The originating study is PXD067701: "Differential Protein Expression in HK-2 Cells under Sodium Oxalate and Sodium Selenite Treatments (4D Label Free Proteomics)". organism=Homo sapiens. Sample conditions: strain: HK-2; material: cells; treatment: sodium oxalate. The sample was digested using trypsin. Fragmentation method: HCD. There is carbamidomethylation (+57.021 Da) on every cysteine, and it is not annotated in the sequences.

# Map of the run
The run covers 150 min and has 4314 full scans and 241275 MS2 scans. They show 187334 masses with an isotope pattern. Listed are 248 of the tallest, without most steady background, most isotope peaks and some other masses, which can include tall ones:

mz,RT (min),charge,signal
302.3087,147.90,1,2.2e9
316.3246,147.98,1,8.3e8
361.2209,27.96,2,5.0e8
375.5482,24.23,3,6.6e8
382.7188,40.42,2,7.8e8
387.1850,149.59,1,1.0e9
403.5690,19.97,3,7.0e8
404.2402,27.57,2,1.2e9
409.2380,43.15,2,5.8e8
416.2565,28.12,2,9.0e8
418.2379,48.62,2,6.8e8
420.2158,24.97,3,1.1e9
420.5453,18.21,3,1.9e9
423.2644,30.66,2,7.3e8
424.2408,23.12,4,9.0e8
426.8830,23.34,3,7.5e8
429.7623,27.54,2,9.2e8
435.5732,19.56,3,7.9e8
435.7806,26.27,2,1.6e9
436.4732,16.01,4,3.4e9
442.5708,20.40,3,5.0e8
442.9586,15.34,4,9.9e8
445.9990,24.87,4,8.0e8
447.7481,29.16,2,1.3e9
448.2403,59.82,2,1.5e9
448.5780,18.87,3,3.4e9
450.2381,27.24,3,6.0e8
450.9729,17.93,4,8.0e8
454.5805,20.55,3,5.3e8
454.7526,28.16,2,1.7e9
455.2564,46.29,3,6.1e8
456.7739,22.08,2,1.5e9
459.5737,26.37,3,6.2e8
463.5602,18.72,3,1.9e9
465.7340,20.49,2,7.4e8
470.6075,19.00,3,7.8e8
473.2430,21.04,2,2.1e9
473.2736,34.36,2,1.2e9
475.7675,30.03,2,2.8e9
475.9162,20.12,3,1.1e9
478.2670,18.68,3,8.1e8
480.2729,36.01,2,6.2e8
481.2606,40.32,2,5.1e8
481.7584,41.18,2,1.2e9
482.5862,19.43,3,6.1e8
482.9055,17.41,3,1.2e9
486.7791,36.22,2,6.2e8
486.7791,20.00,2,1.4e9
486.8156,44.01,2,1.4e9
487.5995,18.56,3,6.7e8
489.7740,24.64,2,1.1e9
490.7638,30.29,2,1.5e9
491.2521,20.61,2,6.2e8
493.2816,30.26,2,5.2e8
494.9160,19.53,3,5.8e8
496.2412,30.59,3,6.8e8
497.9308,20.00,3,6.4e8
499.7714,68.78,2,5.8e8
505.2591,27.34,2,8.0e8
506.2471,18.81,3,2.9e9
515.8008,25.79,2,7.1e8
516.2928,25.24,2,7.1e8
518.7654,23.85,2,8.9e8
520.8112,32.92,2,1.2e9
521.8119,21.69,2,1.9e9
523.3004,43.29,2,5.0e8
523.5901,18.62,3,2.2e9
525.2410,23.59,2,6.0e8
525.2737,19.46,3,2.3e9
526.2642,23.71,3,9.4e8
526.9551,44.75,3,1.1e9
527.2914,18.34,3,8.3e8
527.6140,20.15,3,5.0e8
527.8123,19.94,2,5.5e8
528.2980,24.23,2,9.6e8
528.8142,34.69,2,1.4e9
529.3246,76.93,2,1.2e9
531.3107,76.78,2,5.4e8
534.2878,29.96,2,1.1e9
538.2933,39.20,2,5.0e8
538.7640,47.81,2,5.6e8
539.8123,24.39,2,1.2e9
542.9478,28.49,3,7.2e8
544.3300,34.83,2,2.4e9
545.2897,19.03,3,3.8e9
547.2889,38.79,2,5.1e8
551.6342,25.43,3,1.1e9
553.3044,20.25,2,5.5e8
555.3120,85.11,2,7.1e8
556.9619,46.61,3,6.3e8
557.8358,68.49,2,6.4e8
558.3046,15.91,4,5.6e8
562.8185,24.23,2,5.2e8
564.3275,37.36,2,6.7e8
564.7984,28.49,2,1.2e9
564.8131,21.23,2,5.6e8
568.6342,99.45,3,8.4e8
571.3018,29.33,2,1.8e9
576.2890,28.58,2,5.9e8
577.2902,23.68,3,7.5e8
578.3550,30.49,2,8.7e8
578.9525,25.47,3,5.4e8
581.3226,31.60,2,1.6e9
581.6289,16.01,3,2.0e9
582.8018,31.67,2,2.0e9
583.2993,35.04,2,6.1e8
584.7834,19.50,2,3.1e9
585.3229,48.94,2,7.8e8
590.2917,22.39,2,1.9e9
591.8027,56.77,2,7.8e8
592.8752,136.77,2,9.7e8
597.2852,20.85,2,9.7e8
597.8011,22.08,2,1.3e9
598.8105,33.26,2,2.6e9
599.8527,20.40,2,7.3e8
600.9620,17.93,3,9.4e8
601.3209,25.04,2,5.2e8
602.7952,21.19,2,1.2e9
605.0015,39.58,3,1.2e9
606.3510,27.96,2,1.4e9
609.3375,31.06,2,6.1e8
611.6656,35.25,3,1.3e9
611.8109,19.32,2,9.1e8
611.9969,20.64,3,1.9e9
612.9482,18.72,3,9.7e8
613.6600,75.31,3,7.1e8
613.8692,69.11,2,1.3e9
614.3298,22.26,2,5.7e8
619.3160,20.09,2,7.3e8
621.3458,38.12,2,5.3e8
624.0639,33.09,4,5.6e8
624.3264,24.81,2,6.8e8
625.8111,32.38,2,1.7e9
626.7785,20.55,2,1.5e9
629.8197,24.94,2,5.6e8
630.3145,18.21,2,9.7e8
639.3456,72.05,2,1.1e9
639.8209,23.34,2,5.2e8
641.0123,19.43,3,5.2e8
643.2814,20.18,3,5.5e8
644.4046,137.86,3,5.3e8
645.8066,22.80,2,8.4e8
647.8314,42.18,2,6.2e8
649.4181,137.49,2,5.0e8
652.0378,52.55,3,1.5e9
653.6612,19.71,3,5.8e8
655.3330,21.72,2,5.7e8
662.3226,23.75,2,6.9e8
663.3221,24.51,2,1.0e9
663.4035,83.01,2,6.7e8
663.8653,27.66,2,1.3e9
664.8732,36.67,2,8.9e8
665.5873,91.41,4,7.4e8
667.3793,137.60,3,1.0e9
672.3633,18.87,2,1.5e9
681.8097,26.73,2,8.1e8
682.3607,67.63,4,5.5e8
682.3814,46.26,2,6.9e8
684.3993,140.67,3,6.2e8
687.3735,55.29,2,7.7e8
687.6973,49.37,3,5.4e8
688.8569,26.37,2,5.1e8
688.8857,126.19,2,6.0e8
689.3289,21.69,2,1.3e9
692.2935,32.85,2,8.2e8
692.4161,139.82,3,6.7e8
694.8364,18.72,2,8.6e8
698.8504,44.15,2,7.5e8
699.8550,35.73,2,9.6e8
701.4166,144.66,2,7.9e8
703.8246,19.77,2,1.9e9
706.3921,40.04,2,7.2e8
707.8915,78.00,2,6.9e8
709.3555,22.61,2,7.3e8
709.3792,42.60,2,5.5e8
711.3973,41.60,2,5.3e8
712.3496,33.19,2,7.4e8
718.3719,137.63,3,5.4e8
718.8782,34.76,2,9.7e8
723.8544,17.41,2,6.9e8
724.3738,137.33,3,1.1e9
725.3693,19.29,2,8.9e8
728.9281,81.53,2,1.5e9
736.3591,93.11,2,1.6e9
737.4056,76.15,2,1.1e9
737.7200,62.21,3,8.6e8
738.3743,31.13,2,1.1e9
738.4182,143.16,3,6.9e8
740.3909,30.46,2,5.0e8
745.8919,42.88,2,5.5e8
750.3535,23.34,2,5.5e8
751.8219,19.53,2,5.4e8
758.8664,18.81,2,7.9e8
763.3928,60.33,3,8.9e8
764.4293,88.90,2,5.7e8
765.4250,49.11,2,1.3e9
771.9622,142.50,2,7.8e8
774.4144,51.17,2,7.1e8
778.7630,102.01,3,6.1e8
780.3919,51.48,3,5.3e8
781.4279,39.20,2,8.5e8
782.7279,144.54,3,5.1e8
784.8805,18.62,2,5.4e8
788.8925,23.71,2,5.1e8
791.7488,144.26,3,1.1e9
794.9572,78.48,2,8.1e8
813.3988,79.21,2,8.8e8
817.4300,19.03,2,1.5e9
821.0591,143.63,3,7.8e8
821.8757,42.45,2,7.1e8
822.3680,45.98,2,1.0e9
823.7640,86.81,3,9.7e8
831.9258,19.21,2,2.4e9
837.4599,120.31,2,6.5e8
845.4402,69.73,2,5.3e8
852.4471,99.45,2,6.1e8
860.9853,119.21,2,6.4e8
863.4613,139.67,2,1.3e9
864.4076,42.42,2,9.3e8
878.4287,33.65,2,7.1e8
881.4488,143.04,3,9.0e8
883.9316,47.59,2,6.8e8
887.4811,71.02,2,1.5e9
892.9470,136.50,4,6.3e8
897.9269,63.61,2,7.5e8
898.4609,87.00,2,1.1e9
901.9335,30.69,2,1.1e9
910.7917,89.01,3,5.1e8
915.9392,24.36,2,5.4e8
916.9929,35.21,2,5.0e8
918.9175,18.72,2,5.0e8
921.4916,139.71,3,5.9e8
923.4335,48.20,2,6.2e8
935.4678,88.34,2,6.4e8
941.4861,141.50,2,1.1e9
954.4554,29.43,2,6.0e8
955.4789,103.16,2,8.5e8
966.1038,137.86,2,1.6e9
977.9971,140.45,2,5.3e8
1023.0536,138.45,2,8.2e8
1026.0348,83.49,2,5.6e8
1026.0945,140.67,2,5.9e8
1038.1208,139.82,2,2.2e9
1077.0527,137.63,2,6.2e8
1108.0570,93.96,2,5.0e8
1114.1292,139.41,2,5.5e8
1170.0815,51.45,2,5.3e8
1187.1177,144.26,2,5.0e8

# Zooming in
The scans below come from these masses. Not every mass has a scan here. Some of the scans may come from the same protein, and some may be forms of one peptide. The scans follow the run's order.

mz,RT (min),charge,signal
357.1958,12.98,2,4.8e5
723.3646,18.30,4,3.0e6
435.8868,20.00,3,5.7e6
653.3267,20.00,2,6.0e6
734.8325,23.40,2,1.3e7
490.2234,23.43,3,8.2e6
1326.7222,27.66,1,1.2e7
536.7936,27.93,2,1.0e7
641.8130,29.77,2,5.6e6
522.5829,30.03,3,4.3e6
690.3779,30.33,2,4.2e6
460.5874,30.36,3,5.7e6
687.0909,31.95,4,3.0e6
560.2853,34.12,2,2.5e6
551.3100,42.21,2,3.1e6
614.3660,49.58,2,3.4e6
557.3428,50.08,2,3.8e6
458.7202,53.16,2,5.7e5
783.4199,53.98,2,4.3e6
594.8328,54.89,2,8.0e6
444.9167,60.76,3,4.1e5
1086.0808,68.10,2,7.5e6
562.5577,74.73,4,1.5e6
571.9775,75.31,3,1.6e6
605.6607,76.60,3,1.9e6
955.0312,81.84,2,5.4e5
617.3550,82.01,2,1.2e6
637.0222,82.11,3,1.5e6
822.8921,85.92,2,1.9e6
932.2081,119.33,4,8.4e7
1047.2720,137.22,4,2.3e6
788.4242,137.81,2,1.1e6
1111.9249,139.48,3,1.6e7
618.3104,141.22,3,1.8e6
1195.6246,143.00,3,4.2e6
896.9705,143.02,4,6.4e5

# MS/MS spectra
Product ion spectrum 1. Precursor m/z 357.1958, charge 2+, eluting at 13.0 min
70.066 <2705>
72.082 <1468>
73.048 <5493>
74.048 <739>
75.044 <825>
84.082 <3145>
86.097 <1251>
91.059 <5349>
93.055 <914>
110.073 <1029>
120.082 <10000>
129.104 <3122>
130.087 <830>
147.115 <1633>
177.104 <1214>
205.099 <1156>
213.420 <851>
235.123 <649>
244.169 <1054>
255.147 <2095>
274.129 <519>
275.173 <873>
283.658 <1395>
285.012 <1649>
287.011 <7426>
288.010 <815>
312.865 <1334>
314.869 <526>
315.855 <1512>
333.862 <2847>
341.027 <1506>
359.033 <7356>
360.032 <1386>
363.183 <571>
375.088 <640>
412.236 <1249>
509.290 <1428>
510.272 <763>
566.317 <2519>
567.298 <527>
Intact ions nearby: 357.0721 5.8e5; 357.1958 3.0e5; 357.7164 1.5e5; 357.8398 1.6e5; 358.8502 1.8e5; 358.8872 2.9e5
Possible peptides: {"FGPHAGK": "secure, 98%"}
Source protein: Large ribosomal subunit protein eL14 (RPL14, P50914)
Fragment annotation: 147.115 is y_1, 275.173 is y_3, 412.236 is y_4, 509.290 is y_5, 255.147 is y_5²⁺, 566.317 is y_6, 283.658 is y_6²⁺, 205.099 is b_2, 129.104 is y_1-H2O, 130.087 is y_1-NH3, 177.104 is a_2, 363.183 is GPHA internal, 70.066 is imm(P), 84.082 is imm(K-NH3), 110.073 is imm(H), 120.082 is imm(F)

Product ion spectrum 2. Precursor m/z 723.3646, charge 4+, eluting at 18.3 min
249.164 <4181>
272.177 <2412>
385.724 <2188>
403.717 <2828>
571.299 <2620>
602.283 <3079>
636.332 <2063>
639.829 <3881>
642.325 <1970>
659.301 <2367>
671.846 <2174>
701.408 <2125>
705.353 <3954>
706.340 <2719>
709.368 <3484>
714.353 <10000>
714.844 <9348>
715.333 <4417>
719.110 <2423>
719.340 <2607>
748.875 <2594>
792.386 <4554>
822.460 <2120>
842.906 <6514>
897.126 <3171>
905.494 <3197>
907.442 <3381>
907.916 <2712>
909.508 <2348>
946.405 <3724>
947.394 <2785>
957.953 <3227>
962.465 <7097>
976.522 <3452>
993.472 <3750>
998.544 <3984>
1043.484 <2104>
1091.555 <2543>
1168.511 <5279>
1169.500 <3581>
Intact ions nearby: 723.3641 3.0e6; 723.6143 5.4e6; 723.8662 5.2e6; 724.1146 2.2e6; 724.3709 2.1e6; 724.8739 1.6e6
Possible peptides: {"DSPGRPVPVATETSSMHGANETPSGRPR": "probable, 90%"}
Source protein: Transforming acidic coiled-coil-containing protein 3 (TACC3, Q9Y6A5)
Fragment annotation: 272.177 is y_2, 385.724 is y_7²⁺, 571.299 is y_11²⁺, 639.829 is y_12²⁺, 705.353 is y_13²⁺, 748.875 is y_14²⁺, 792.386 is y_15²⁺, 842.906 is y_16²⁺, 907.442 is y_17²⁺, 957.953 is y_18²⁺, 993.472 is y_19²⁺, 709.368 is b_7, 403.717 is b_8²⁺, 905.494 is b_9, 976.522 is b_10, 719.110 is parent-NH3⁴⁺

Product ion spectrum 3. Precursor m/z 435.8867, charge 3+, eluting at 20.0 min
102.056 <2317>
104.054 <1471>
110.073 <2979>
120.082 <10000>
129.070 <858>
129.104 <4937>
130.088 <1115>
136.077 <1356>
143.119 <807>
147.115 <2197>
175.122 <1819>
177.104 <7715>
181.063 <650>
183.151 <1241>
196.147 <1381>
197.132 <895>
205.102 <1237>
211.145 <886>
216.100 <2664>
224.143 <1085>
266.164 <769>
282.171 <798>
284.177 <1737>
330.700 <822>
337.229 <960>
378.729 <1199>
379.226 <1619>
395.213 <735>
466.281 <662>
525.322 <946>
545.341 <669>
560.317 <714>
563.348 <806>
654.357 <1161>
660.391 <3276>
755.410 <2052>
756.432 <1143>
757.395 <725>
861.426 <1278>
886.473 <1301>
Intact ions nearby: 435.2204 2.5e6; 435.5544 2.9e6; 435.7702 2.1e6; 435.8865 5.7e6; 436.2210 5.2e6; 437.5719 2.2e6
Possible peptides: {"GFTNMTEIQHK": "secure, 99%"}
Source protein: ATP-dependent RNA helicase DDX18 (DDX18, Q9NVP1)
Fragment annotation: 147.115 is y_1, 284.177 is y_2, 525.322 is y_4, 654.357 is y_5, 755.410 is y_6, 886.473 is y_7, 205.102 is b_2, 129.104 is y_1-H2O, 130.088 is y_1-NH3, 266.164 is y_2-H2O, 395.213 is y_3-NH3, 177.104 is a_2, 216.100 is TN internal, 102.056 is imm(E), 104.054 is imm(M), 110.073 is imm(H), 120.082 is imm(F)

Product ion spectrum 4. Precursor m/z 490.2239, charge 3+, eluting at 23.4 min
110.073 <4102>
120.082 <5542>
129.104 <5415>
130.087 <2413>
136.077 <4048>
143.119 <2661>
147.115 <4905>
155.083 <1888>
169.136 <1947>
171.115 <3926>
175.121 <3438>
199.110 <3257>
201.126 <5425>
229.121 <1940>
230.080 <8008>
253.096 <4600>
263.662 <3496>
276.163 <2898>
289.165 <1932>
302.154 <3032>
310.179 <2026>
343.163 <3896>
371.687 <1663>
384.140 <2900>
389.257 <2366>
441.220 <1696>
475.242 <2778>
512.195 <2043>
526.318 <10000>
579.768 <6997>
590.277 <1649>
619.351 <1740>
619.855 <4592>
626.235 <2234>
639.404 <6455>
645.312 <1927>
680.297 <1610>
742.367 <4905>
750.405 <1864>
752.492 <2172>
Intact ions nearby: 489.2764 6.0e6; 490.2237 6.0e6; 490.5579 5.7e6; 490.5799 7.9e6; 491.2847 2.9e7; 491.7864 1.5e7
Possible peptides: {"DHMQNTPGFMYK": "secure, 99%"}
Source protein: ATP-dependent RNA helicase DDX18 (DDX18, Q9NVP1)
Fragment annotation: 147.115 is y_1, 310.179 is y_2, 441.220 is y_3, 645.312 is y_5, 742.367 is y_6, 371.687 is y_6²⁺, 253.096 is b_2, 384.140 is b_3, 512.195 is b_4, 626.235 is b_5, 129.104 is y_1-H2O, 130.087 is y_1-NH3, 302.154 is PGF internal, 110.073 is imm(H), 120.082 is imm(F), 136.077 is imm(Y)

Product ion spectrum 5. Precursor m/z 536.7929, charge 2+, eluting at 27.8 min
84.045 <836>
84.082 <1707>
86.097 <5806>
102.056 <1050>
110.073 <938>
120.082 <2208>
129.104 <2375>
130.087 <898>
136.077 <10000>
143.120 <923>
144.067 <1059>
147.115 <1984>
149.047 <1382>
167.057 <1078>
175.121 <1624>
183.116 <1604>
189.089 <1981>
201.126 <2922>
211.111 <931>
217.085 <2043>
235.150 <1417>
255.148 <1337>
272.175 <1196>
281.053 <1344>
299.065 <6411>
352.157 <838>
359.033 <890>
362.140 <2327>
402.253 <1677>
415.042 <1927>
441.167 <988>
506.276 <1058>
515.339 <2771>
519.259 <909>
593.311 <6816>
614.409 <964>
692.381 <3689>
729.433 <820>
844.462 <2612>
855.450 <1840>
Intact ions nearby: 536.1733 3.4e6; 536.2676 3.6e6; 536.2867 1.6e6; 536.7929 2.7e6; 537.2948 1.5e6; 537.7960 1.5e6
Possible peptides: {"EVDDVIQVR": "secure, 99%"}
Source protein: Coagulation factor V (F5, P12259)
Fragment annotation: 175.121 is y_1, 402.253 is y_3, 515.339 is y_4, 614.409 is y_5, 729.433 is y_6, 844.462 is y_7, 211.111 is b_2-H2O, 441.167 is b_4-H2O, 102.056 is a_1, 201.126 is a_2, 84.045 is imm(E-H2O), 86.097 is imm(L/I)

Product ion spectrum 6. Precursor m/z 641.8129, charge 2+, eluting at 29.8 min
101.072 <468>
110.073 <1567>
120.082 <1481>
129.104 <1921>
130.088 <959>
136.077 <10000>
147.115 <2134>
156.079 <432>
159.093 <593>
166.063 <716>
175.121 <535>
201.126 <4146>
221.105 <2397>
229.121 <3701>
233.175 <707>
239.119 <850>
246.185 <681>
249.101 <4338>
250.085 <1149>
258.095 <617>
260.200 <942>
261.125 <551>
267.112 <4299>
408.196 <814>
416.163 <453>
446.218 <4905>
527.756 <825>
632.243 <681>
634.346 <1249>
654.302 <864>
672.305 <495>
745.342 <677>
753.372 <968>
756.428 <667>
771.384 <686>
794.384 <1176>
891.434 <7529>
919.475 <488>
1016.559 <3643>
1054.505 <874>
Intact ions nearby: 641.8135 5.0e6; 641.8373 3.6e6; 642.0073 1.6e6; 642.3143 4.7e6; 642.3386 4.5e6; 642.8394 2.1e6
Possible peptides: {"DLYPCSASELK": "secure, 99%"}
Source protein: Cleavage stimulation factor subunit 3 (CSTF3, Q12996)
Fragment annotation: 147.115 is y_1, 260.200 is y_2, 634.346 is y_6, 794.384 is y_7, 891.434 is y_8, 446.218 is y_8²⁺, 1054.505 is y_9, 527.756 is y_9²⁺, 229.121 is b_2, 129.104 is y_1-H2O, 130.088 is y_1-NH3, 201.126 is a_2, 258.095 is PC internal, 261.125 is YP internal, 416.163 is PCSA internal, 632.243 is PCSASE internal, 136.077 is imm(Y)

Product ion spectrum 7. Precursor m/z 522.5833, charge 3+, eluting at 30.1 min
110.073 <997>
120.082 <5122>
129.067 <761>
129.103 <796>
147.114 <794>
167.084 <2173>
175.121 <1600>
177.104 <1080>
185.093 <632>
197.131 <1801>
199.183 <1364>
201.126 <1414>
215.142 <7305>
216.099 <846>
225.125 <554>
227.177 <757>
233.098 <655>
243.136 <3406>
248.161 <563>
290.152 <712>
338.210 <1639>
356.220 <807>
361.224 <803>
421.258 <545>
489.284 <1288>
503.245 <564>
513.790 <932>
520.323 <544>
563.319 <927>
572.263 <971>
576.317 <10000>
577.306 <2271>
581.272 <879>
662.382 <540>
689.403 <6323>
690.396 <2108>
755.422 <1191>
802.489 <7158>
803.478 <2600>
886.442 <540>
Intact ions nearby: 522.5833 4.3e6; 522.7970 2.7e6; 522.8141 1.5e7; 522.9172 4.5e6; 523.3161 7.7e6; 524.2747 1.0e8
Possible peptides: {"EMGFTNMTEIQHK": "uncertain, 60%"}
Source protein: ATP-dependent RNA helicase DDX18 (DDX18, Q9NVP1), if the peptide is right
Fragment annotation: 147.114 is y_1, 886.442 is y_7, 129.103 is y_1-H2O, 233.098 is a_2, 110.073 is imm(H), 120.082 is imm(F)

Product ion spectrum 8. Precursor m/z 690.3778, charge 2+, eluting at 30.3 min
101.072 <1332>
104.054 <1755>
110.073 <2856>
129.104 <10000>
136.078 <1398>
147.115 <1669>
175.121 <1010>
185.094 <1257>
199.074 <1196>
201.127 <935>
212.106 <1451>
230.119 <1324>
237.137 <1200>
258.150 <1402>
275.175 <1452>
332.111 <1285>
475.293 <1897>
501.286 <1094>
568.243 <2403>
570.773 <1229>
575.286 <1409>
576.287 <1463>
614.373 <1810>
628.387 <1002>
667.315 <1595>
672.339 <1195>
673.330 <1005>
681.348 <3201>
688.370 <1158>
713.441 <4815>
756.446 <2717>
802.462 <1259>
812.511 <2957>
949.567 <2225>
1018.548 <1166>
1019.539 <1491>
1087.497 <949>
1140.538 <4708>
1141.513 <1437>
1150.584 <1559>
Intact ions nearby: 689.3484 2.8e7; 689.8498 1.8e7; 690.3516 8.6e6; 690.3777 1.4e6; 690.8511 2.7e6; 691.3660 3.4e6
Possible peptides: {"DDTVHVVIATPGR": "secure, 98%"}
Source protein: Probable ATP-dependent RNA helicase DDX6 (DDX6, P26196)
Fragment annotation: 175.121 is y_1, 501.286 is y_5, 614.373 is y_6, 713.441 is y_7, 812.511 is y_8, 949.567 is y_9, 475.293 is y_9²⁺, 332.111 is b_3, 568.243 is b_5, 667.315 is b_6, 110.073 is imm(H)

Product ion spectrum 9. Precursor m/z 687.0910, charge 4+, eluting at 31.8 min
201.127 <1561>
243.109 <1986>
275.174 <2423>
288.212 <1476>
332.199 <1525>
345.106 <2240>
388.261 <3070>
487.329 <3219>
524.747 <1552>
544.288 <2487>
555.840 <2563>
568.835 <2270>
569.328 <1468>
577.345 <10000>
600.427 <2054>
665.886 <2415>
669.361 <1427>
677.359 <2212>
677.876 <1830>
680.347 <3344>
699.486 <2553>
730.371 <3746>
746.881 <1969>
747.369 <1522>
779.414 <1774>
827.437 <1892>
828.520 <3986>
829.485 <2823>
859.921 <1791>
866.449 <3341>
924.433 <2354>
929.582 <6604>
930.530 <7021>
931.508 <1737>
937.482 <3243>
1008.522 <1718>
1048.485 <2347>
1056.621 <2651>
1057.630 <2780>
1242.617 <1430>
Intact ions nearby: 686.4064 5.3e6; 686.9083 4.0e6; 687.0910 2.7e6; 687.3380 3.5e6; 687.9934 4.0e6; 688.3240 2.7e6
Possible peptides: {"TICTKSQPNLDTCAFHEQPELQK": "uncertain, 60%"}
Source protein: Cystatin-S (CST4, P01036) (or a close relative), if the peptide is right
Fragment annotation: 275.174 is y_2, 388.261 is y_3, 1008.522 is y_8

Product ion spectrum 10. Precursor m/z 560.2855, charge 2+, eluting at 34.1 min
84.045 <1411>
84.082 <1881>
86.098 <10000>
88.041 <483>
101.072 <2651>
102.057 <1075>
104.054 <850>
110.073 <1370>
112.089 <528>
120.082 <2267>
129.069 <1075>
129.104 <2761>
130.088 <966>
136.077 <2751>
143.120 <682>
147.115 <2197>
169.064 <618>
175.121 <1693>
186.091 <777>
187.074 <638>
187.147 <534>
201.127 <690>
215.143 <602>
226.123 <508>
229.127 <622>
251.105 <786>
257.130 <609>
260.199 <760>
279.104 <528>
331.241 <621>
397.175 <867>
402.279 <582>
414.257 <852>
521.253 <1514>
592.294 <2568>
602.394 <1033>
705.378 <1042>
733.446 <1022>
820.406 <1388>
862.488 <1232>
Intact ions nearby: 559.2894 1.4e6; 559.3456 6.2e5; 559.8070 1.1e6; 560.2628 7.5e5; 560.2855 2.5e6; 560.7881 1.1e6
Possible peptides: {"EGLDLASCVR": "secure, 99%"}
Source protein: ATP-dependent RNA helicase DDX55 (DDX55, Q8NHQ9)
Fragment annotation: 175.121 is y_1, 521.253 is y_4, 592.294 is y_5, 705.378 is y_6, 820.406 is y_7, 187.074 is b_2, 169.064 is b_2-H2O, 397.175 is b_4-H2O, 102.057 is a_1, 84.045 is imm(E-H2O), 86.098 is imm(L/I), 88.041 is imm(D), 112.089 is imm(R-NH3)

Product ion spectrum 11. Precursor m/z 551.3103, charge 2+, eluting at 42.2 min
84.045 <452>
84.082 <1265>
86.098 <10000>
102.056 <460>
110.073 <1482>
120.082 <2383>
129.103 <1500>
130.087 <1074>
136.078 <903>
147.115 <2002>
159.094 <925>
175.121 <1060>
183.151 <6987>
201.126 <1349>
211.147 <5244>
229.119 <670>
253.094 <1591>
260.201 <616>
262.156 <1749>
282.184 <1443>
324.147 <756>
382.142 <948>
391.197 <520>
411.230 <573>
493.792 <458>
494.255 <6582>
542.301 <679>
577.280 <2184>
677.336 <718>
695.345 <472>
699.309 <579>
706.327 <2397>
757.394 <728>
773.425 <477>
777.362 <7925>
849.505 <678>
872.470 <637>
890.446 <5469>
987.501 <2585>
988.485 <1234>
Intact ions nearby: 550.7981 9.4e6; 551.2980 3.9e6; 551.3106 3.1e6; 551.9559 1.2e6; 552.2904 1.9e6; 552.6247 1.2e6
Possible peptides: {"DHEVLTFIK": "probable, 90%"}
Source protein: Heterogeneous nuclear ribonucleoprotein L-like (HNRNPLL, Q8WVV9)
Fragment annotation: 147.115 is y_1, 260.201 is y_2, 849.505 is y_7, 493.792 is y_8²⁺, 253.094 is b_2, 382.142 is b_3, 695.345 is b_6, 129.103 is y_1-H2O, 130.087 is y_1-NH3, 677.336 is b_6-H2O, 542.301 is parent-H2O²⁺, 84.045 is imm(E-H2O), 84.082 is imm(K-NH3), 86.098 is imm(L/I), 102.056 is imm(E), 110.073 is imm(H), 120.082 is imm(F)

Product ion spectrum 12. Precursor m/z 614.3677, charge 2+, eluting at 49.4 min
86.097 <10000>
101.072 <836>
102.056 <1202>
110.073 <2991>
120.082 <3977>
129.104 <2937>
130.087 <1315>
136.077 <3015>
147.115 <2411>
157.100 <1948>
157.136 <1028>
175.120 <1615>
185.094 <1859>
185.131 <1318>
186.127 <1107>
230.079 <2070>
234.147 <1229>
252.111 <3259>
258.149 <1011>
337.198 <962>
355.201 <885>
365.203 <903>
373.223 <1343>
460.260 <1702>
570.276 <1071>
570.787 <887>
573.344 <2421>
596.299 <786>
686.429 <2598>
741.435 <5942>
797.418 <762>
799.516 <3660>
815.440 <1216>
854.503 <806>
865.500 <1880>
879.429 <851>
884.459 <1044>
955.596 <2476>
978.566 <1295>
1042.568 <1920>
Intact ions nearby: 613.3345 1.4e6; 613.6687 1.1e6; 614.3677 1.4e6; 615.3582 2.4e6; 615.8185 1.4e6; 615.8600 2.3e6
Possible peptides: {"NGTGVLILSPTR": "secure, 99%"}
Source protein: ATP-dependent RNA helicase DDX18 (DDX18, Q9NVP1)
Fragment annotation: 175.120 is y_1, 373.223 is y_3, 460.260 is y_4, 573.344 is y_5, 686.429 is y_6, 799.516 is y_7, 955.596 is y_9, 258.149 is TGV internal, 86.097 is imm(L/I)

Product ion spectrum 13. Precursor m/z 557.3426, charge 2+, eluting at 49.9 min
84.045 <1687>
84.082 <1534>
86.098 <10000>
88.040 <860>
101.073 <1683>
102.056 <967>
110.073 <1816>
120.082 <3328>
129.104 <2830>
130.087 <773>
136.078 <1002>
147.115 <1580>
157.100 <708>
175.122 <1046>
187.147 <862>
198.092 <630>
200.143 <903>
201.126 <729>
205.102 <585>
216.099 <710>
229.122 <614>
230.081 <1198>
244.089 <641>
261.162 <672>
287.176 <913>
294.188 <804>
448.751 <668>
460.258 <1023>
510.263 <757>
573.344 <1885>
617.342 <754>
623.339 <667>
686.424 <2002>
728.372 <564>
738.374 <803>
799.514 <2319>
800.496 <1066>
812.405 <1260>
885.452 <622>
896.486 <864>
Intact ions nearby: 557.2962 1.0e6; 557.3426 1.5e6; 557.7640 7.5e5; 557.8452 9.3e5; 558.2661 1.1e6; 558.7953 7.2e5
Against scan 12, this peptide measures about 114.05 Da lighter. Shared peaks include that scan's y_1, y_4, y_5, y_6 and y_7.
Possible peptides: {"GTGVLILSPTR": "secure, 99%"}
Source protein: ATP-dependent RNA helicase DDX18 (DDX18, Q9NVP1)
Fragment annotation: 175.122 is y_1, 460.258 is y_4, 573.344 is y_5, 287.176 is y_5²⁺, 686.424 is y_6, 799.514 is y_7, 216.099 is b_3, 198.092 is b_3-H2O, 86.098 is imm(L/I)

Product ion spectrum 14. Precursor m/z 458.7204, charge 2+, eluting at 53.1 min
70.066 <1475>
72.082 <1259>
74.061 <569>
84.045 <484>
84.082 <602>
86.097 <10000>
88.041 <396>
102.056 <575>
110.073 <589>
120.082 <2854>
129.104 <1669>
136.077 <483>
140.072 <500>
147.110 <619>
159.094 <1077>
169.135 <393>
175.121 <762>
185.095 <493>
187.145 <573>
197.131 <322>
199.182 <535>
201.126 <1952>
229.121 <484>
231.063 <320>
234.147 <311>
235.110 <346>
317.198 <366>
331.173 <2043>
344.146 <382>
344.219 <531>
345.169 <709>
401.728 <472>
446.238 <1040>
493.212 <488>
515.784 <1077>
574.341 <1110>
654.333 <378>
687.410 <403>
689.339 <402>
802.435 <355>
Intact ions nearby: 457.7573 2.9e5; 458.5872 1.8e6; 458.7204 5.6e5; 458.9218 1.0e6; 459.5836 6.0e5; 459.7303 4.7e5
Possible peptides: {"FDFSWSK": "uncertain, 45%"}
Source protein: ATP-dependent RNA helicase DDX18 (DDX18, Q9NVP1), if the peptide is right
Fragment annotation: 147.110 is y_1, 234.147 is y_2, 654.333 is y_5, 235.110 is a_2, 84.082 is imm(K-NH3), 88.041 is imm(D), 120.082 is imm(F), 159.094 is imm(W)

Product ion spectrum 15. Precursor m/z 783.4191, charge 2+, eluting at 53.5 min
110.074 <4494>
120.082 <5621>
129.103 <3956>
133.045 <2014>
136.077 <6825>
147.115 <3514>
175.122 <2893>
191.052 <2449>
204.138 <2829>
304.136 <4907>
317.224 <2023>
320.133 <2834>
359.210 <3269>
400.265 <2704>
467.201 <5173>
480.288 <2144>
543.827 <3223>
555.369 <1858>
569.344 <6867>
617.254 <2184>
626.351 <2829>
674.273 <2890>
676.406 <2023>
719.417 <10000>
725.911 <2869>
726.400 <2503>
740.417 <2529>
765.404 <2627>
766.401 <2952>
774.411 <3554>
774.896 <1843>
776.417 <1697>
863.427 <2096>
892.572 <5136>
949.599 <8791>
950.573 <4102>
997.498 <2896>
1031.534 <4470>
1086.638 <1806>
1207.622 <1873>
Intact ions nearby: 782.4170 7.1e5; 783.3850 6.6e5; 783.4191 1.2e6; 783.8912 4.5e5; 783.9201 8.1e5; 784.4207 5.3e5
Possible peptides: {"DGYGSHGPLLPLPSR": "probable, 90%"}
Source protein: Heterogeneous nuclear ribonucleoprotein L-like (HNRNPLL, Q8WVV9)
Fragment annotation: 175.122 is y_1, 359.210 is y_3, 569.344 is y_5, 892.572 is y_8, 949.599 is y_9, 1086.638 is y_10, 543.827 is y_10²⁺, 725.911 is y_14²⁺, 674.273 is b_7, 997.498 is b_10, 1207.622 is b_12, 774.411 is parent-H2O²⁺, 774.896 is parent-NH3²⁺, 110.074 is imm(H), 136.077 is imm(Y)

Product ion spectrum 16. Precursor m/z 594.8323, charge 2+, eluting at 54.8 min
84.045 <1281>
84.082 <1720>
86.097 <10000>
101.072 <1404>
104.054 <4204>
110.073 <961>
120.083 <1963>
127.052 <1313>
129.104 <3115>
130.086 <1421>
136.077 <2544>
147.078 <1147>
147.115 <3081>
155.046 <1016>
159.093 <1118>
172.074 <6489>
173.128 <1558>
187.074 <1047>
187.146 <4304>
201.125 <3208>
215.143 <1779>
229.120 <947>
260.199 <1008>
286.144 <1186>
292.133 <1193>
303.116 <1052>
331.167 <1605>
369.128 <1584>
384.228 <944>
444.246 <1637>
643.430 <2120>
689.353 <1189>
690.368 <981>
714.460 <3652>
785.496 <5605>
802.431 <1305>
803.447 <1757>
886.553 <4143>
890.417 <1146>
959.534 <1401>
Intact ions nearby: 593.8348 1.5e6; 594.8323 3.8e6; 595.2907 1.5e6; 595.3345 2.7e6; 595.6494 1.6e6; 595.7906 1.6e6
Possible peptides: {"GNMTAALQAALK": "secure, 99%"}
Source protein: Actin-related protein 2/3 complex subunit 5 (ARPC5, O15511)
Fragment annotation: 147.115 is y_1, 260.199 is y_2, 714.460 is y_7, 785.496 is y_8, 886.553 is y_9, 172.074 is b_2, 303.116 is b_3, 129.104 is y_1-H2O, 130.086 is y_1-NH3, 155.046 is b_2-NH3, 384.228 is AALQ internal, 84.045 is imm(Q-NH3), 84.082 is imm(K-NH3), 86.097 is imm(L/I), 101.072 is imm(Q), 104.054 is imm(M)

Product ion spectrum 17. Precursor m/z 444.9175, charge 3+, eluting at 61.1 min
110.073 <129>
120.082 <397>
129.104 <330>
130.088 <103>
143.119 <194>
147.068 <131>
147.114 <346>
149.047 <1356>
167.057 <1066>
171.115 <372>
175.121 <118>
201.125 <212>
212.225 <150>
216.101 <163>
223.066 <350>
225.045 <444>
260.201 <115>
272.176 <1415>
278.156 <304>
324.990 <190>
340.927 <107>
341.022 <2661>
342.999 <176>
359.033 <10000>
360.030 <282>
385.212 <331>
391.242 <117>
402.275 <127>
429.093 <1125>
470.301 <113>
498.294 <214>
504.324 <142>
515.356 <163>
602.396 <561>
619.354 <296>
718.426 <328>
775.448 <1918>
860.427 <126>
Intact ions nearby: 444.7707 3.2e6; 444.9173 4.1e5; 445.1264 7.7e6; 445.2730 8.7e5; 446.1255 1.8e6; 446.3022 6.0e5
Possible peptides: {"SLDKNGVDLLMK": "probable, 90%"}
Source protein: Actin-related protein 2/3 complex subunit 5 (ARPC5, O15511)
Fragment annotation: 147.114 is y_1, 278.156 is y_2, 391.242 is y_3, 504.324 is y_4, 619.354 is y_5, 718.426 is y_6, 775.448 is y_7, 201.125 is b_2, 129.104 is y_1-H2O, 130.088 is y_1-NH3

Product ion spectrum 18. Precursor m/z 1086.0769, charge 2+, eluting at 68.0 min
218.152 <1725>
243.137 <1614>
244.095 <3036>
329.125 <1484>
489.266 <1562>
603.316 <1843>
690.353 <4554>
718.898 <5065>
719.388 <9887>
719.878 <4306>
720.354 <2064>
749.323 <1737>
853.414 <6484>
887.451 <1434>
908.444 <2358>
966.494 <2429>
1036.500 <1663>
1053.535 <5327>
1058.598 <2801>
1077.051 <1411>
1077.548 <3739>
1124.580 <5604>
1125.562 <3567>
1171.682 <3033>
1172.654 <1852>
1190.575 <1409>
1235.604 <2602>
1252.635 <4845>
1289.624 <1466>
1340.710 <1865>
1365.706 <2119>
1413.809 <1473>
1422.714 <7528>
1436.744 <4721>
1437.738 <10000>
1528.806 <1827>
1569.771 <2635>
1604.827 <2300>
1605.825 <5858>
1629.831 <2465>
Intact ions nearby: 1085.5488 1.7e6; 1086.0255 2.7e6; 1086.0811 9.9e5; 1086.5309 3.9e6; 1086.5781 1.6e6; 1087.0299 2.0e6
Possible peptides: no peptide assigned

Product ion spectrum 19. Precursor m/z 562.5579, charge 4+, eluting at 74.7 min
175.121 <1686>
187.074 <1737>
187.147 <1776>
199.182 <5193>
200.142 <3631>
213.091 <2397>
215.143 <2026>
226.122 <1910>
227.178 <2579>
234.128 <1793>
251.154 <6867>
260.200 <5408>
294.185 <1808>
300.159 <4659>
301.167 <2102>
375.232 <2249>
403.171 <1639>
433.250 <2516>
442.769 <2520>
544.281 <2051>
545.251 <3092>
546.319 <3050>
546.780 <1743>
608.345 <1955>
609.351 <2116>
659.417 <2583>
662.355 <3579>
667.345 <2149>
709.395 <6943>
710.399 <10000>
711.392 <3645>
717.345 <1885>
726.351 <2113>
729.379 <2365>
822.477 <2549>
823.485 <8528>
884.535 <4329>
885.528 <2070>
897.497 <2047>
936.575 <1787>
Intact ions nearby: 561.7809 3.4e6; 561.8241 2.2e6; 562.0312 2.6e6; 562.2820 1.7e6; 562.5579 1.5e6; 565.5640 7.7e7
Possible peptides: {"NLPEYALLCQEHAAVLLHR": "uncertain, 60%"}
Source protein: Integrator complex subunit 1 (INTS1, Q8N201), if the peptide is right
Fragment annotation: 175.121 is y_1, 667.345 is y_11²⁺, 200.142 is a_2

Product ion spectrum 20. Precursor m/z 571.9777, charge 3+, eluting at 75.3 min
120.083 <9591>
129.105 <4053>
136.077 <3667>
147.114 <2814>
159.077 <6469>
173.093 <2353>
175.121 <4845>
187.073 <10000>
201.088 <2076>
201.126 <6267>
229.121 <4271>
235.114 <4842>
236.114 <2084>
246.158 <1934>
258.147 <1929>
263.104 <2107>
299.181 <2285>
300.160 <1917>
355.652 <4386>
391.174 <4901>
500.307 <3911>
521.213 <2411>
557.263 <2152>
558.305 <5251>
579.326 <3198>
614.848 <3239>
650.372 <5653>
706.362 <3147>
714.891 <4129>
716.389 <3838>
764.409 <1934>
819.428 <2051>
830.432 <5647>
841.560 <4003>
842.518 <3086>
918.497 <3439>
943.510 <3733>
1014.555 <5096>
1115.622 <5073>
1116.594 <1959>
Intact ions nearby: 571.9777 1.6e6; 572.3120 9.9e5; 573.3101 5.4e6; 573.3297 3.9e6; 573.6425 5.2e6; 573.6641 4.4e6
Possible peptides: {"DAVEALTALNHYQIR": "secure, 99%"}
Source protein: Heterogeneous nuclear ribonucleoprotein L-like (HNRNPLL, Q8WVV9)
Fragment annotation: 175.121 is y_1, 579.326 is y_4, 716.389 is y_5, 830.432 is y_6, 943.510 is y_7, 1014.555 is y_8, 558.305 is y_9²⁺, 614.848 is y_10²⁺, 650.372 is y_11²⁺, 714.891 is y_12²⁺, 187.073 is b_2, 159.077 is a_2, 258.147 is a_3, 173.093 is TA internal, 201.088 is EA internal, 201.126 is VE-CO internal, 229.121 is VE internal, 300.160 is AVE internal, 136.077 is imm(Y)

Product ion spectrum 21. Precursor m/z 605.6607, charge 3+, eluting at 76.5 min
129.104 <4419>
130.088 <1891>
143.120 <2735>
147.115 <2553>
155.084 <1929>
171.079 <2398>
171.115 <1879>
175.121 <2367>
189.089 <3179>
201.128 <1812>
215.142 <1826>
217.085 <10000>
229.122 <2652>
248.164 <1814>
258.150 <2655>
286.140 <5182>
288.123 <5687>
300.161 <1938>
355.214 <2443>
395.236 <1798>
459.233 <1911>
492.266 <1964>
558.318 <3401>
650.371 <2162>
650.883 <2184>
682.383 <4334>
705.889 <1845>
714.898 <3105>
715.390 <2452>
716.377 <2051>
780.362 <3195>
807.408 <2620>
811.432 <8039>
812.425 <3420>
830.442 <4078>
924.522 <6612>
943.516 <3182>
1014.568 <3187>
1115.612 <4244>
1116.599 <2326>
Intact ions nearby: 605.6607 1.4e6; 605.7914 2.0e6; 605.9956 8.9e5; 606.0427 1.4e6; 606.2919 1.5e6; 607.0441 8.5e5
Relative to scan 20, the neutral mass is about 101.05 Da heavier. Shared peaks include that scan's y_1, y_6, y_7, y_8, y_11²⁺ and y_12²⁺. Moved by the same mass: scan 20's b_2 to 288.123 (b_3 here).
Possible peptides: {"TDAVEALTALNHYQIR": "secure, 99%"}
Source protein: Heterogeneous nuclear ribonucleoprotein L-like (HNRNPLL, Q8WVV9)
Fragment annotation: 175.121 is y_1, 830.442 is y_6, 943.516 is y_7, 1014.568 is y_8, 1115.612 is y_9, 650.371 is y_11²⁺, 714.898 is y_12²⁺, 217.085 is b_2, 288.123 is b_3, 705.889 is y_12-H2O²⁺, 189.089 is a_2, 300.161 is AVE internal

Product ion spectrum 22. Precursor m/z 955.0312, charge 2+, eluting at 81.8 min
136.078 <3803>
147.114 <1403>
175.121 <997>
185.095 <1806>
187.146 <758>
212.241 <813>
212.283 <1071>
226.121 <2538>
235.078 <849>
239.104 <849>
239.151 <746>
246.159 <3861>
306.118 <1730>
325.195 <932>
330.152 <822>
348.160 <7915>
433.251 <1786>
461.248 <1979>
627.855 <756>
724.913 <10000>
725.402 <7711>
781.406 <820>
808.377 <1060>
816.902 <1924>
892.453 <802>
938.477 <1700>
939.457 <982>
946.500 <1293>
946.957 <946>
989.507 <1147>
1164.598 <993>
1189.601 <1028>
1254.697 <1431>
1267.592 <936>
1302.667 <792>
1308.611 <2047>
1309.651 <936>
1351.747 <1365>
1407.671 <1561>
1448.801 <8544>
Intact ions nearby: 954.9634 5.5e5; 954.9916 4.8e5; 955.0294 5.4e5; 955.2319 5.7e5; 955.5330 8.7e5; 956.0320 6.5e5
Possible peptides: {"SPYIPPHAALCLEVTLK": "probable, 90%"}
Source protein: Peptidyl-prolyl cis-trans isomerase FKBP8 (FKBP8, Q14318)
Fragment annotation: 147.114 is y_1, 1254.697 is y_11, 627.855 is y_11²⁺, 1351.747 is y_12, 1448.801 is y_13, 724.913 is y_13²⁺, 185.095 is b_2, 348.160 is b_3, 461.248 is b_4, 330.152 is b_3-H2O, 1189.601 is b_11-H2O, 1302.667 is b_12-H2O, 433.251 is a_4, 946.500 is parent-NH3²⁺, 136.078 is imm(Y)

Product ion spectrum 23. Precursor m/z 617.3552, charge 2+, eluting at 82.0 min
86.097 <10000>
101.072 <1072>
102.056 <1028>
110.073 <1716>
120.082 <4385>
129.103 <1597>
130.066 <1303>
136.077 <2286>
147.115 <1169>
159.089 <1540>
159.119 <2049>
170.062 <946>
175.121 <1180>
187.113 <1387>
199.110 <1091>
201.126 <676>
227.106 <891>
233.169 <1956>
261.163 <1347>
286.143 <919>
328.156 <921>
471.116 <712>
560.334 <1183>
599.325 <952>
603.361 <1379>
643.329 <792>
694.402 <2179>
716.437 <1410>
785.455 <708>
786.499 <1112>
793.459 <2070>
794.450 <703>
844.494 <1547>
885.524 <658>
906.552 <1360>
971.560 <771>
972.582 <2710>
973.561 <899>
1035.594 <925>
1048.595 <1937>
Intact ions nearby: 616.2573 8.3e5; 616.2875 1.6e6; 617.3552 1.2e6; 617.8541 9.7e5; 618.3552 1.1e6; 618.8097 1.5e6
Possible peptides: {"TPELVSALTFR": "favoured, 80%"}
Source protein: Constitutive coactivator of PPAR-gamma-like protein 2 (FAM120C, Q9NX05), if the peptide is right
Fragment annotation: 175.121 is y_1, 694.402 is y_6, 793.459 is y_7, 906.552 is y_8, 1035.594 is y_9, 199.110 is b_2, 328.156 is b_3, 86.097 is imm(L/I), 102.056 is imm(E), 120.082 is imm(F)

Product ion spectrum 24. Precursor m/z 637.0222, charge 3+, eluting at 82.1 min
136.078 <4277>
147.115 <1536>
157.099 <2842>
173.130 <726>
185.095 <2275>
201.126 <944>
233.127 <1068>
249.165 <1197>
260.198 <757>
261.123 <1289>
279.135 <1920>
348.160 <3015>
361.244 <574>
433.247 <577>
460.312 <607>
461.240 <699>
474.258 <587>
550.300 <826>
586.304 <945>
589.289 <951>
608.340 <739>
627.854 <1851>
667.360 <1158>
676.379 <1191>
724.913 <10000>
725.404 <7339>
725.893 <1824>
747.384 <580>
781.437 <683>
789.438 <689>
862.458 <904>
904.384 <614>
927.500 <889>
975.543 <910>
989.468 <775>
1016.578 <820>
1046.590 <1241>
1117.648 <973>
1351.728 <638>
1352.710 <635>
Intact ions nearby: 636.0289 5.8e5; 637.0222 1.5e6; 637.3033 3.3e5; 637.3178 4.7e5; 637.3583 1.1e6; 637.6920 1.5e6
The same neutral mass as scan 22, at another charge and at about the same time. The peaks in common include that scan's b_2, b_3, b_4, y_1, y_11²⁺, y_12 and y_13²⁺.
Possible peptides: {"SPYIPPHAALCLEVTLK": "secure, 99%"}
Source protein: Peptidyl-prolyl cis-trans isomerase FKBP8 (FKBP8, Q14318)
Fragment annotation: 147.115 is y_1, 260.198 is y_2, 361.244 is y_3, 460.312 is y_4, 862.458 is y_7, 975.543 is y_8, 1046.590 is y_9, 1117.648 is y_10, 627.854 is y_11²⁺, 1351.728 is y_12, 676.379 is y_12²⁺, 724.913 is y_13²⁺, 781.437 is y_14²⁺, 185.095 is b_2, 348.160 is b_3, 461.240 is b_4, 667.360 is y_12-H2O²⁺, 157.099 is a_2, 433.247 is a_4, 173.130 is VT-CO internal, 201.126 is VT internal, 233.127 is PY-CO internal, 261.123 is PY internal, 136.078 is imm(Y)

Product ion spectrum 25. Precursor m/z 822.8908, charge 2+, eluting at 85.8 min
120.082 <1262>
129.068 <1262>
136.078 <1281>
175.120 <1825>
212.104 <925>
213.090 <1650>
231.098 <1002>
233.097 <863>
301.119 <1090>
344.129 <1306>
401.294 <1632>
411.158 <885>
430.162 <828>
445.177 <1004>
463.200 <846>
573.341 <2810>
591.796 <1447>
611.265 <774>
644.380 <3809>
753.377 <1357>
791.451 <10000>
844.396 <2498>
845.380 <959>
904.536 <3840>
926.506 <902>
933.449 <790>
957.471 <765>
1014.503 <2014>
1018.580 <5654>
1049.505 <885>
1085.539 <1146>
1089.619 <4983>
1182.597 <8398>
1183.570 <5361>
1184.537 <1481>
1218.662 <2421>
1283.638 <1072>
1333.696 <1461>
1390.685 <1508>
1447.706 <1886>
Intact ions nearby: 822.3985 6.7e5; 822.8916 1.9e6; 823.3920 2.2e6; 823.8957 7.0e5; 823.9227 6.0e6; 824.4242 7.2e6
Possible peptides: {"ETMTPAGLSFFQCR": "secure, 99%"}
Source protein: Large ribosomal subunit protein mL38 (MRPL38, Q96DV4)
Fragment annotation: 175.120 is y_1, 844.396 is y_6, 957.471 is y_7, 1014.503 is y_8, 1085.539 is y_9, 1182.597 is y_10, 591.796 is y_10²⁺, 1283.638 is y_11, 231.098 is b_2, 213.090 is b_2-H2O, 344.129 is b_3-H2O, 445.177 is b_4-H2O, 120.082 is imm(F)

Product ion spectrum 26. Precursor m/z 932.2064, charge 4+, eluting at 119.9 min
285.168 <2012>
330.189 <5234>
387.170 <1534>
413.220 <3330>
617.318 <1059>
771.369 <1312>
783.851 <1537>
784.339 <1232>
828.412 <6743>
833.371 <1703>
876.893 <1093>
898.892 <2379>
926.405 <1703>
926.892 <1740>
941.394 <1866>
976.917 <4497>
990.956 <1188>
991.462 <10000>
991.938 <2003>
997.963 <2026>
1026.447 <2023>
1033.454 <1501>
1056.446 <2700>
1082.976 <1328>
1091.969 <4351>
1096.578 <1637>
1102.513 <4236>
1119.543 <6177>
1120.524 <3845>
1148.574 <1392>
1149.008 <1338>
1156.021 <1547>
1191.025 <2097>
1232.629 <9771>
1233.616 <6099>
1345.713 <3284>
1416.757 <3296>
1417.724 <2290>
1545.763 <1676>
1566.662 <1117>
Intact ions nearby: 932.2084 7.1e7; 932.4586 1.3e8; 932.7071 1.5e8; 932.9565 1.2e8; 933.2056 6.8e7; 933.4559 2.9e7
Possible peptides: {"HLSQDTGSPSGMRPWEDLPSQDTGSPSRMRPWK as its M+2 isotope": "uncertain, 50%"}
Source protein: Coagulation factor V (F5, P12259), if the peptide is right
Fragment annotation: 1417.724 is y_12, 1545.763 is y_13, 941.394 is b_17²⁺, 997.963 is b_18²⁺, 413.220 is y_3-NH3, 285.168 is y_4-NH3²⁺

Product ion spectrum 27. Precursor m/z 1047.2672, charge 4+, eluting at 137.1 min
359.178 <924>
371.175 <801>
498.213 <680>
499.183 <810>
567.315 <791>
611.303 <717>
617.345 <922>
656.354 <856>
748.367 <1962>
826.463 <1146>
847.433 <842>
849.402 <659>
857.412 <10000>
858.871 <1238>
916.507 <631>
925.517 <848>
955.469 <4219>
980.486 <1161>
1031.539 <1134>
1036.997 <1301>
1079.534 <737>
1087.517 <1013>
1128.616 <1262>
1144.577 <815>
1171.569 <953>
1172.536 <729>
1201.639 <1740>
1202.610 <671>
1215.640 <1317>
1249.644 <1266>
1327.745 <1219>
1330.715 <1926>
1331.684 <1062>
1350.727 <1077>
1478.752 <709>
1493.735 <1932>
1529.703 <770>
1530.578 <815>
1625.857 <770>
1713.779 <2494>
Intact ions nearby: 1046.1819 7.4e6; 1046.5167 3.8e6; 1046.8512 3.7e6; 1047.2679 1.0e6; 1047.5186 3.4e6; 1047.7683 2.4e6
Possible peptides: {"MNIPTVGIVDTNCNPCLITYPVPGNDDSPLAVHLYCR": "probable, 90%"}
Source protein: Small ribosomal subunit protein uS2m (MRPS2, Q9Y399)
Fragment annotation: 498.213 is y_3, 611.303 is y_4, 748.367 is y_5, 847.433 is y_6, 1031.539 is y_8, 1128.616 is y_9, 1215.640 is y_10, 1713.779 is y_15, 857.412 is y_15²⁺, 955.469 is y_17²⁺, 1036.997 is y_18²⁺, 1087.517 is y_19²⁺, 359.178 is b_3, 656.354 is b_6, 826.463 is b_8, 925.517 is b_9, 1529.703 is b_14, 371.175 is PCL internal, 499.183 is PGNDD internal

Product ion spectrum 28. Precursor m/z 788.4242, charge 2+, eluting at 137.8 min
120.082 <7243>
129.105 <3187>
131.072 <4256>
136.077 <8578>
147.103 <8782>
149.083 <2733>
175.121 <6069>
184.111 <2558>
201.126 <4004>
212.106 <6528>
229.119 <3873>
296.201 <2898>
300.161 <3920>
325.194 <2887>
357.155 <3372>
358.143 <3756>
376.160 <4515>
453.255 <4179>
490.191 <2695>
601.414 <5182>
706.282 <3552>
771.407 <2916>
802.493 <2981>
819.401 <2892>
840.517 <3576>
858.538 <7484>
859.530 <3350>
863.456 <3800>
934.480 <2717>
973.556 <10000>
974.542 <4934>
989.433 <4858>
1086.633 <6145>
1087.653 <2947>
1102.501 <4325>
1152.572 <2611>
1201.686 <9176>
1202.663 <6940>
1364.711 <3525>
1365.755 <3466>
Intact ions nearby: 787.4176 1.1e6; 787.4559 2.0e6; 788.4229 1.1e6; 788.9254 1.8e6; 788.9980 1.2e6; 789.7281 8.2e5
Possible peptides: {"NPYDLDAWSILIR": "probable, 90%"}
Source protein: Cleavage stimulation factor subunit 3 (CSTF3, Q12996)
Fragment annotation: 175.121 is y_1, 601.414 is y_5, 858.538 is y_7, 973.556 is y_8, 1086.633 is y_9, 1201.686 is y_10, 1364.711 is y_11, 212.106 is b_2, 490.191 is b_4, 840.517 is y_7-H2O, 357.155 is b_3-H2O, 358.143 is b_3-NH3, 184.111 is a_2, 136.077 is imm(Y)

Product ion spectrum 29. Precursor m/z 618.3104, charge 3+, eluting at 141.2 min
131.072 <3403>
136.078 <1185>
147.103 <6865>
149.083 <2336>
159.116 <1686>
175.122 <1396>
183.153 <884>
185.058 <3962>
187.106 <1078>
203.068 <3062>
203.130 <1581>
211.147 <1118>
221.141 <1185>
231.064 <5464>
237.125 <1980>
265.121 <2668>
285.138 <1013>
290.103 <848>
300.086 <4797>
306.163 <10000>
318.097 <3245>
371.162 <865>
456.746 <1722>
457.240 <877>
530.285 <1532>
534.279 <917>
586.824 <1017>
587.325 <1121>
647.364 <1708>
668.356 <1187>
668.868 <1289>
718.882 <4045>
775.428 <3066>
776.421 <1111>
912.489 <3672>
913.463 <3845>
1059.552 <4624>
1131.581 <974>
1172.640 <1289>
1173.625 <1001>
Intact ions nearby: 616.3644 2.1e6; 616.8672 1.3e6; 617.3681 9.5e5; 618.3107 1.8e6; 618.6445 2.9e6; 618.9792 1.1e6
Possible peptides: {"DDSVTYIFHQLLDMR": "secure, 99%"}
Source protein: Large ribosomal subunit protein mL38 (MRPL38, Q96DV4)
Fragment annotation: 175.122 is y_1, 306.163 is y_2, 534.279 is y_4, 647.364 is y_5, 775.428 is y_6, 912.489 is y_7, 456.746 is y_7²⁺, 1059.552 is y_8, 530.285 is y_8²⁺, 1172.640 is y_9, 586.824 is y_9²⁺, 668.356 is y_10²⁺, 718.882 is y_11²⁺, 231.064 is b_2, 318.097 is b_3, 300.086 is b_3-H2O, 203.068 is a_2, 290.103 is a_3, 237.125 is TY-CO internal, 265.121 is TY internal, 285.138 is FH internal, 136.078 is imm(Y), 587.325 is y_9²⁺ 13C

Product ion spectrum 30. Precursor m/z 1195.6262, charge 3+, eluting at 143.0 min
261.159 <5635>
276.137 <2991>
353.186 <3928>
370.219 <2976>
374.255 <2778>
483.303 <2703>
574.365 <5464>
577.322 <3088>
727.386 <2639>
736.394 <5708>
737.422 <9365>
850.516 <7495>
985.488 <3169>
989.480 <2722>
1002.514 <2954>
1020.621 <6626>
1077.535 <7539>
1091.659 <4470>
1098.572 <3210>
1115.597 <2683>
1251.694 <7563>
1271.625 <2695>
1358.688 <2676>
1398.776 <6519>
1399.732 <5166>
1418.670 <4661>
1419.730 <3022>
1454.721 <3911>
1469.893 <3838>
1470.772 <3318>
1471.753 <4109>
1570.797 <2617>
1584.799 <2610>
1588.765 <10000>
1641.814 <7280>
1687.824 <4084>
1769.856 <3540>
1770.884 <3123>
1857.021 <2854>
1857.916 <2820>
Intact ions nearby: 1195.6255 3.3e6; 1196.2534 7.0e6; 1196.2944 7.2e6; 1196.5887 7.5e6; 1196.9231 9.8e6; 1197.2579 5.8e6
Possible peptides: {"FQSSAVMALQEAREAYLVGLFEDTNLCAIHAK as its M+2 isotope": "uncertain, 50%"}
Source protein: Histone H3-7 (H3-7, Q5TEC6), if the peptide is right
Fragment annotation: 1271.625 is y_11, 1418.670 is y_12, 1588.765 is y_14, 1687.824 is y_15, 276.137 is b_2, 1419.730 is b_13, 1570.797 is y_14-H2O, 989.480 is b_18-NH3²⁺

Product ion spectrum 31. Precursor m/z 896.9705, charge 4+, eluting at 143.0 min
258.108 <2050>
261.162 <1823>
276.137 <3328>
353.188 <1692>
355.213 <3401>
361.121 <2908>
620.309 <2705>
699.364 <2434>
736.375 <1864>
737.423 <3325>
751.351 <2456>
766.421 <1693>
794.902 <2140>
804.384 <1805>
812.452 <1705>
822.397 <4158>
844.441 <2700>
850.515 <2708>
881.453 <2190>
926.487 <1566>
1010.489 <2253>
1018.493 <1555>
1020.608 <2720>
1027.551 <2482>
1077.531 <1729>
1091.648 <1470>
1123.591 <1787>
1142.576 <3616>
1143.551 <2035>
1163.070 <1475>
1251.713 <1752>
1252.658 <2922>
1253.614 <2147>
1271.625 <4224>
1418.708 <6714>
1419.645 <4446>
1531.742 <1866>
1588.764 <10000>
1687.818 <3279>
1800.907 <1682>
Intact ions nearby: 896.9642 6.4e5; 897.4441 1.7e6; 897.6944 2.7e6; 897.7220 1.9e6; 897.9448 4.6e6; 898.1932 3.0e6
Possible peptides: {"FQSSAVMALQEAREAYLVGLFEDTNLCAIHAK as its M+2 isotope": "probable, 90%"}
Source protein: Histone H3-7 (H3-7, Q5TEC6)
Fragment annotation: 355.213 is y_3, 699.364 is y_6, 812.452 is y_7, 926.487 is y_8, 1027.551 is y_9, 1142.576 is y_10, 1271.625 is y_11, 1418.708 is y_12, 1531.742 is y_13, 1588.764 is y_14, 794.902 is y_14²⁺, 1687.818 is y_15, 844.441 is y_15²⁺, 1800.907 is y_16, 276.137 is b_2, 620.309 is b_6, 751.351 is b_7, 822.397 is b_8, 1010.489 is y_9-NH3, 1253.614 is y_11-H2O, 804.384 is b_8-H2O, 261.162 is LF internal

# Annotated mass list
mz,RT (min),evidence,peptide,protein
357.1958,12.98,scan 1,FGPHAGK,RPL14
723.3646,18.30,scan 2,DSPGRPVPVATETSSMHGANETPSGRPR,TACC3
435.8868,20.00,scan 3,GFTNMTEIQHK,DDX18
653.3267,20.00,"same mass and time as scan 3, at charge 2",GFTNMTEIQHK,DDX18
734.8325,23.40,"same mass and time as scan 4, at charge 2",DHMQNTPGFMYK,DDX18
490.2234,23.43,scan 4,DHMQNTPGFMYK,DDX18
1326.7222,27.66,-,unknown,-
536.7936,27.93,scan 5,EVDDVIQVR,F5
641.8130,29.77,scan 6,DLYPCSASELK,CSTF3
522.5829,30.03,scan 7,EMGFTNMTEIQHK (uncertain),"DDX18, if the peptide is right"
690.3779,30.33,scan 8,DDTVHVVIATPGR,DDX6
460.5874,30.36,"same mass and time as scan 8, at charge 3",DDTVHVVIATPGR,DDX6
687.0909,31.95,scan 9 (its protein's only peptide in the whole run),TICTKSQPNLDTCAFHEQPELQK (uncertain),"CST4 (or a close relative), if the peptide is right (rests on one peptide)"
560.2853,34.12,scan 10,EGLDLASCVR,DDX55
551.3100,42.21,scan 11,DHEVLTFIK,HNRNPLL
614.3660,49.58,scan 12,NGTGVLILSPTR,DDX18
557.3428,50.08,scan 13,GTGVLILSPTR,DDX18
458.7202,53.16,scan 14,FDFSWSK (only a guess),"DDX18, if the peptide is right"
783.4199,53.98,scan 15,DGYGSHGPLLPLPSR,HNRNPLL
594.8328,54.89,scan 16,GNMTAALQAALK,ARPC5
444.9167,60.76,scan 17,SLDKNGVDLLMK,ARPC5
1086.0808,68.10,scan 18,unknown,-
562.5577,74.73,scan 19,NLPEYALLCQEHAAVLLHR (uncertain),"INTS1, if the peptide is right"
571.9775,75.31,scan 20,DAVEALTALNHYQIR,HNRNPLL
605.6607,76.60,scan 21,TDAVEALTALNHYQIR,HNRNPLL
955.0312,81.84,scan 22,SPYIPPHAALCLEVTLK,FKBP8
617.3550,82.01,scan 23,TPELVSALTFR (uncertain),"FAM120C, if the peptide is right"
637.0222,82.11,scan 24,SPYIPPHAALCLEVTLK,FKBP8
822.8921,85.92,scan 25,ETMTPAGLSFFQCR,MRPL38
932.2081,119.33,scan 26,HLSQDTGSPSGMRPWEDLPSQDTGSPSRMRPWK as its M+2 isotope (uncertain),"F5, if the peptide is right"
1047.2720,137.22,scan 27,MNIPTVGIVDTNCNPCLITYPVPGNDDSPLAVHLYCR,MRPS2
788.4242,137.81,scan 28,NPYDLDAWSILIR,CSTF3
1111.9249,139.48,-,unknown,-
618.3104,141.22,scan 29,DDSVTYIFHQLLDMR,MRPL38
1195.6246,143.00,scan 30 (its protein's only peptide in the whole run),FQSSAVMALQEAREAYLVGLFEDTNLCAIHAK as its M+2 isotope (uncertain),"H3-7, if the peptide is right (rests on one peptide)"
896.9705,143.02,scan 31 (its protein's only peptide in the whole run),FQSSAVMALQEAREAYLVGLFEDTNLCAIHAK as its M+2 isotope,H3-7 (rests on one peptide)

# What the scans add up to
- Scans 3, 4, 12 and 13: 4 peptides of ATP-dependent RNA helicase DDX18 (DDX18, Q9NVP1). These scans cover residues 198-208, 250-261 and 314-325 of its 670 residues. Scans 7 and 14 may belong here too.
- Scans 6 and 28: 2 peptides of Cleavage stimulation factor subunit 3 (CSTF3, Q12996). These scans cover residues 28-40 and 532-542 of its 717 residues.
- Scans 11, 15, 20 and 21: 4 peptides of Heterogeneous nuclear ribonucleoprotein L-like (HNRNPLL, Q8WVV9). These scans cover residues 289-303, 476-484 and 507-522 of its 542 residues.
- Scans 16 and 17: 2 peptides of Actin-related protein 2/3 complex subunit 5 (ARPC5, O15511). These scans cover residues 49-60 and 97-108 of its 151 residues.
- Scans 25 and 29: 2 peptides of Large ribosomal subunit protein mL38 (MRPL38, Q96DV4). These scans cover residues 309-322 and 324-338 of its 380 residues.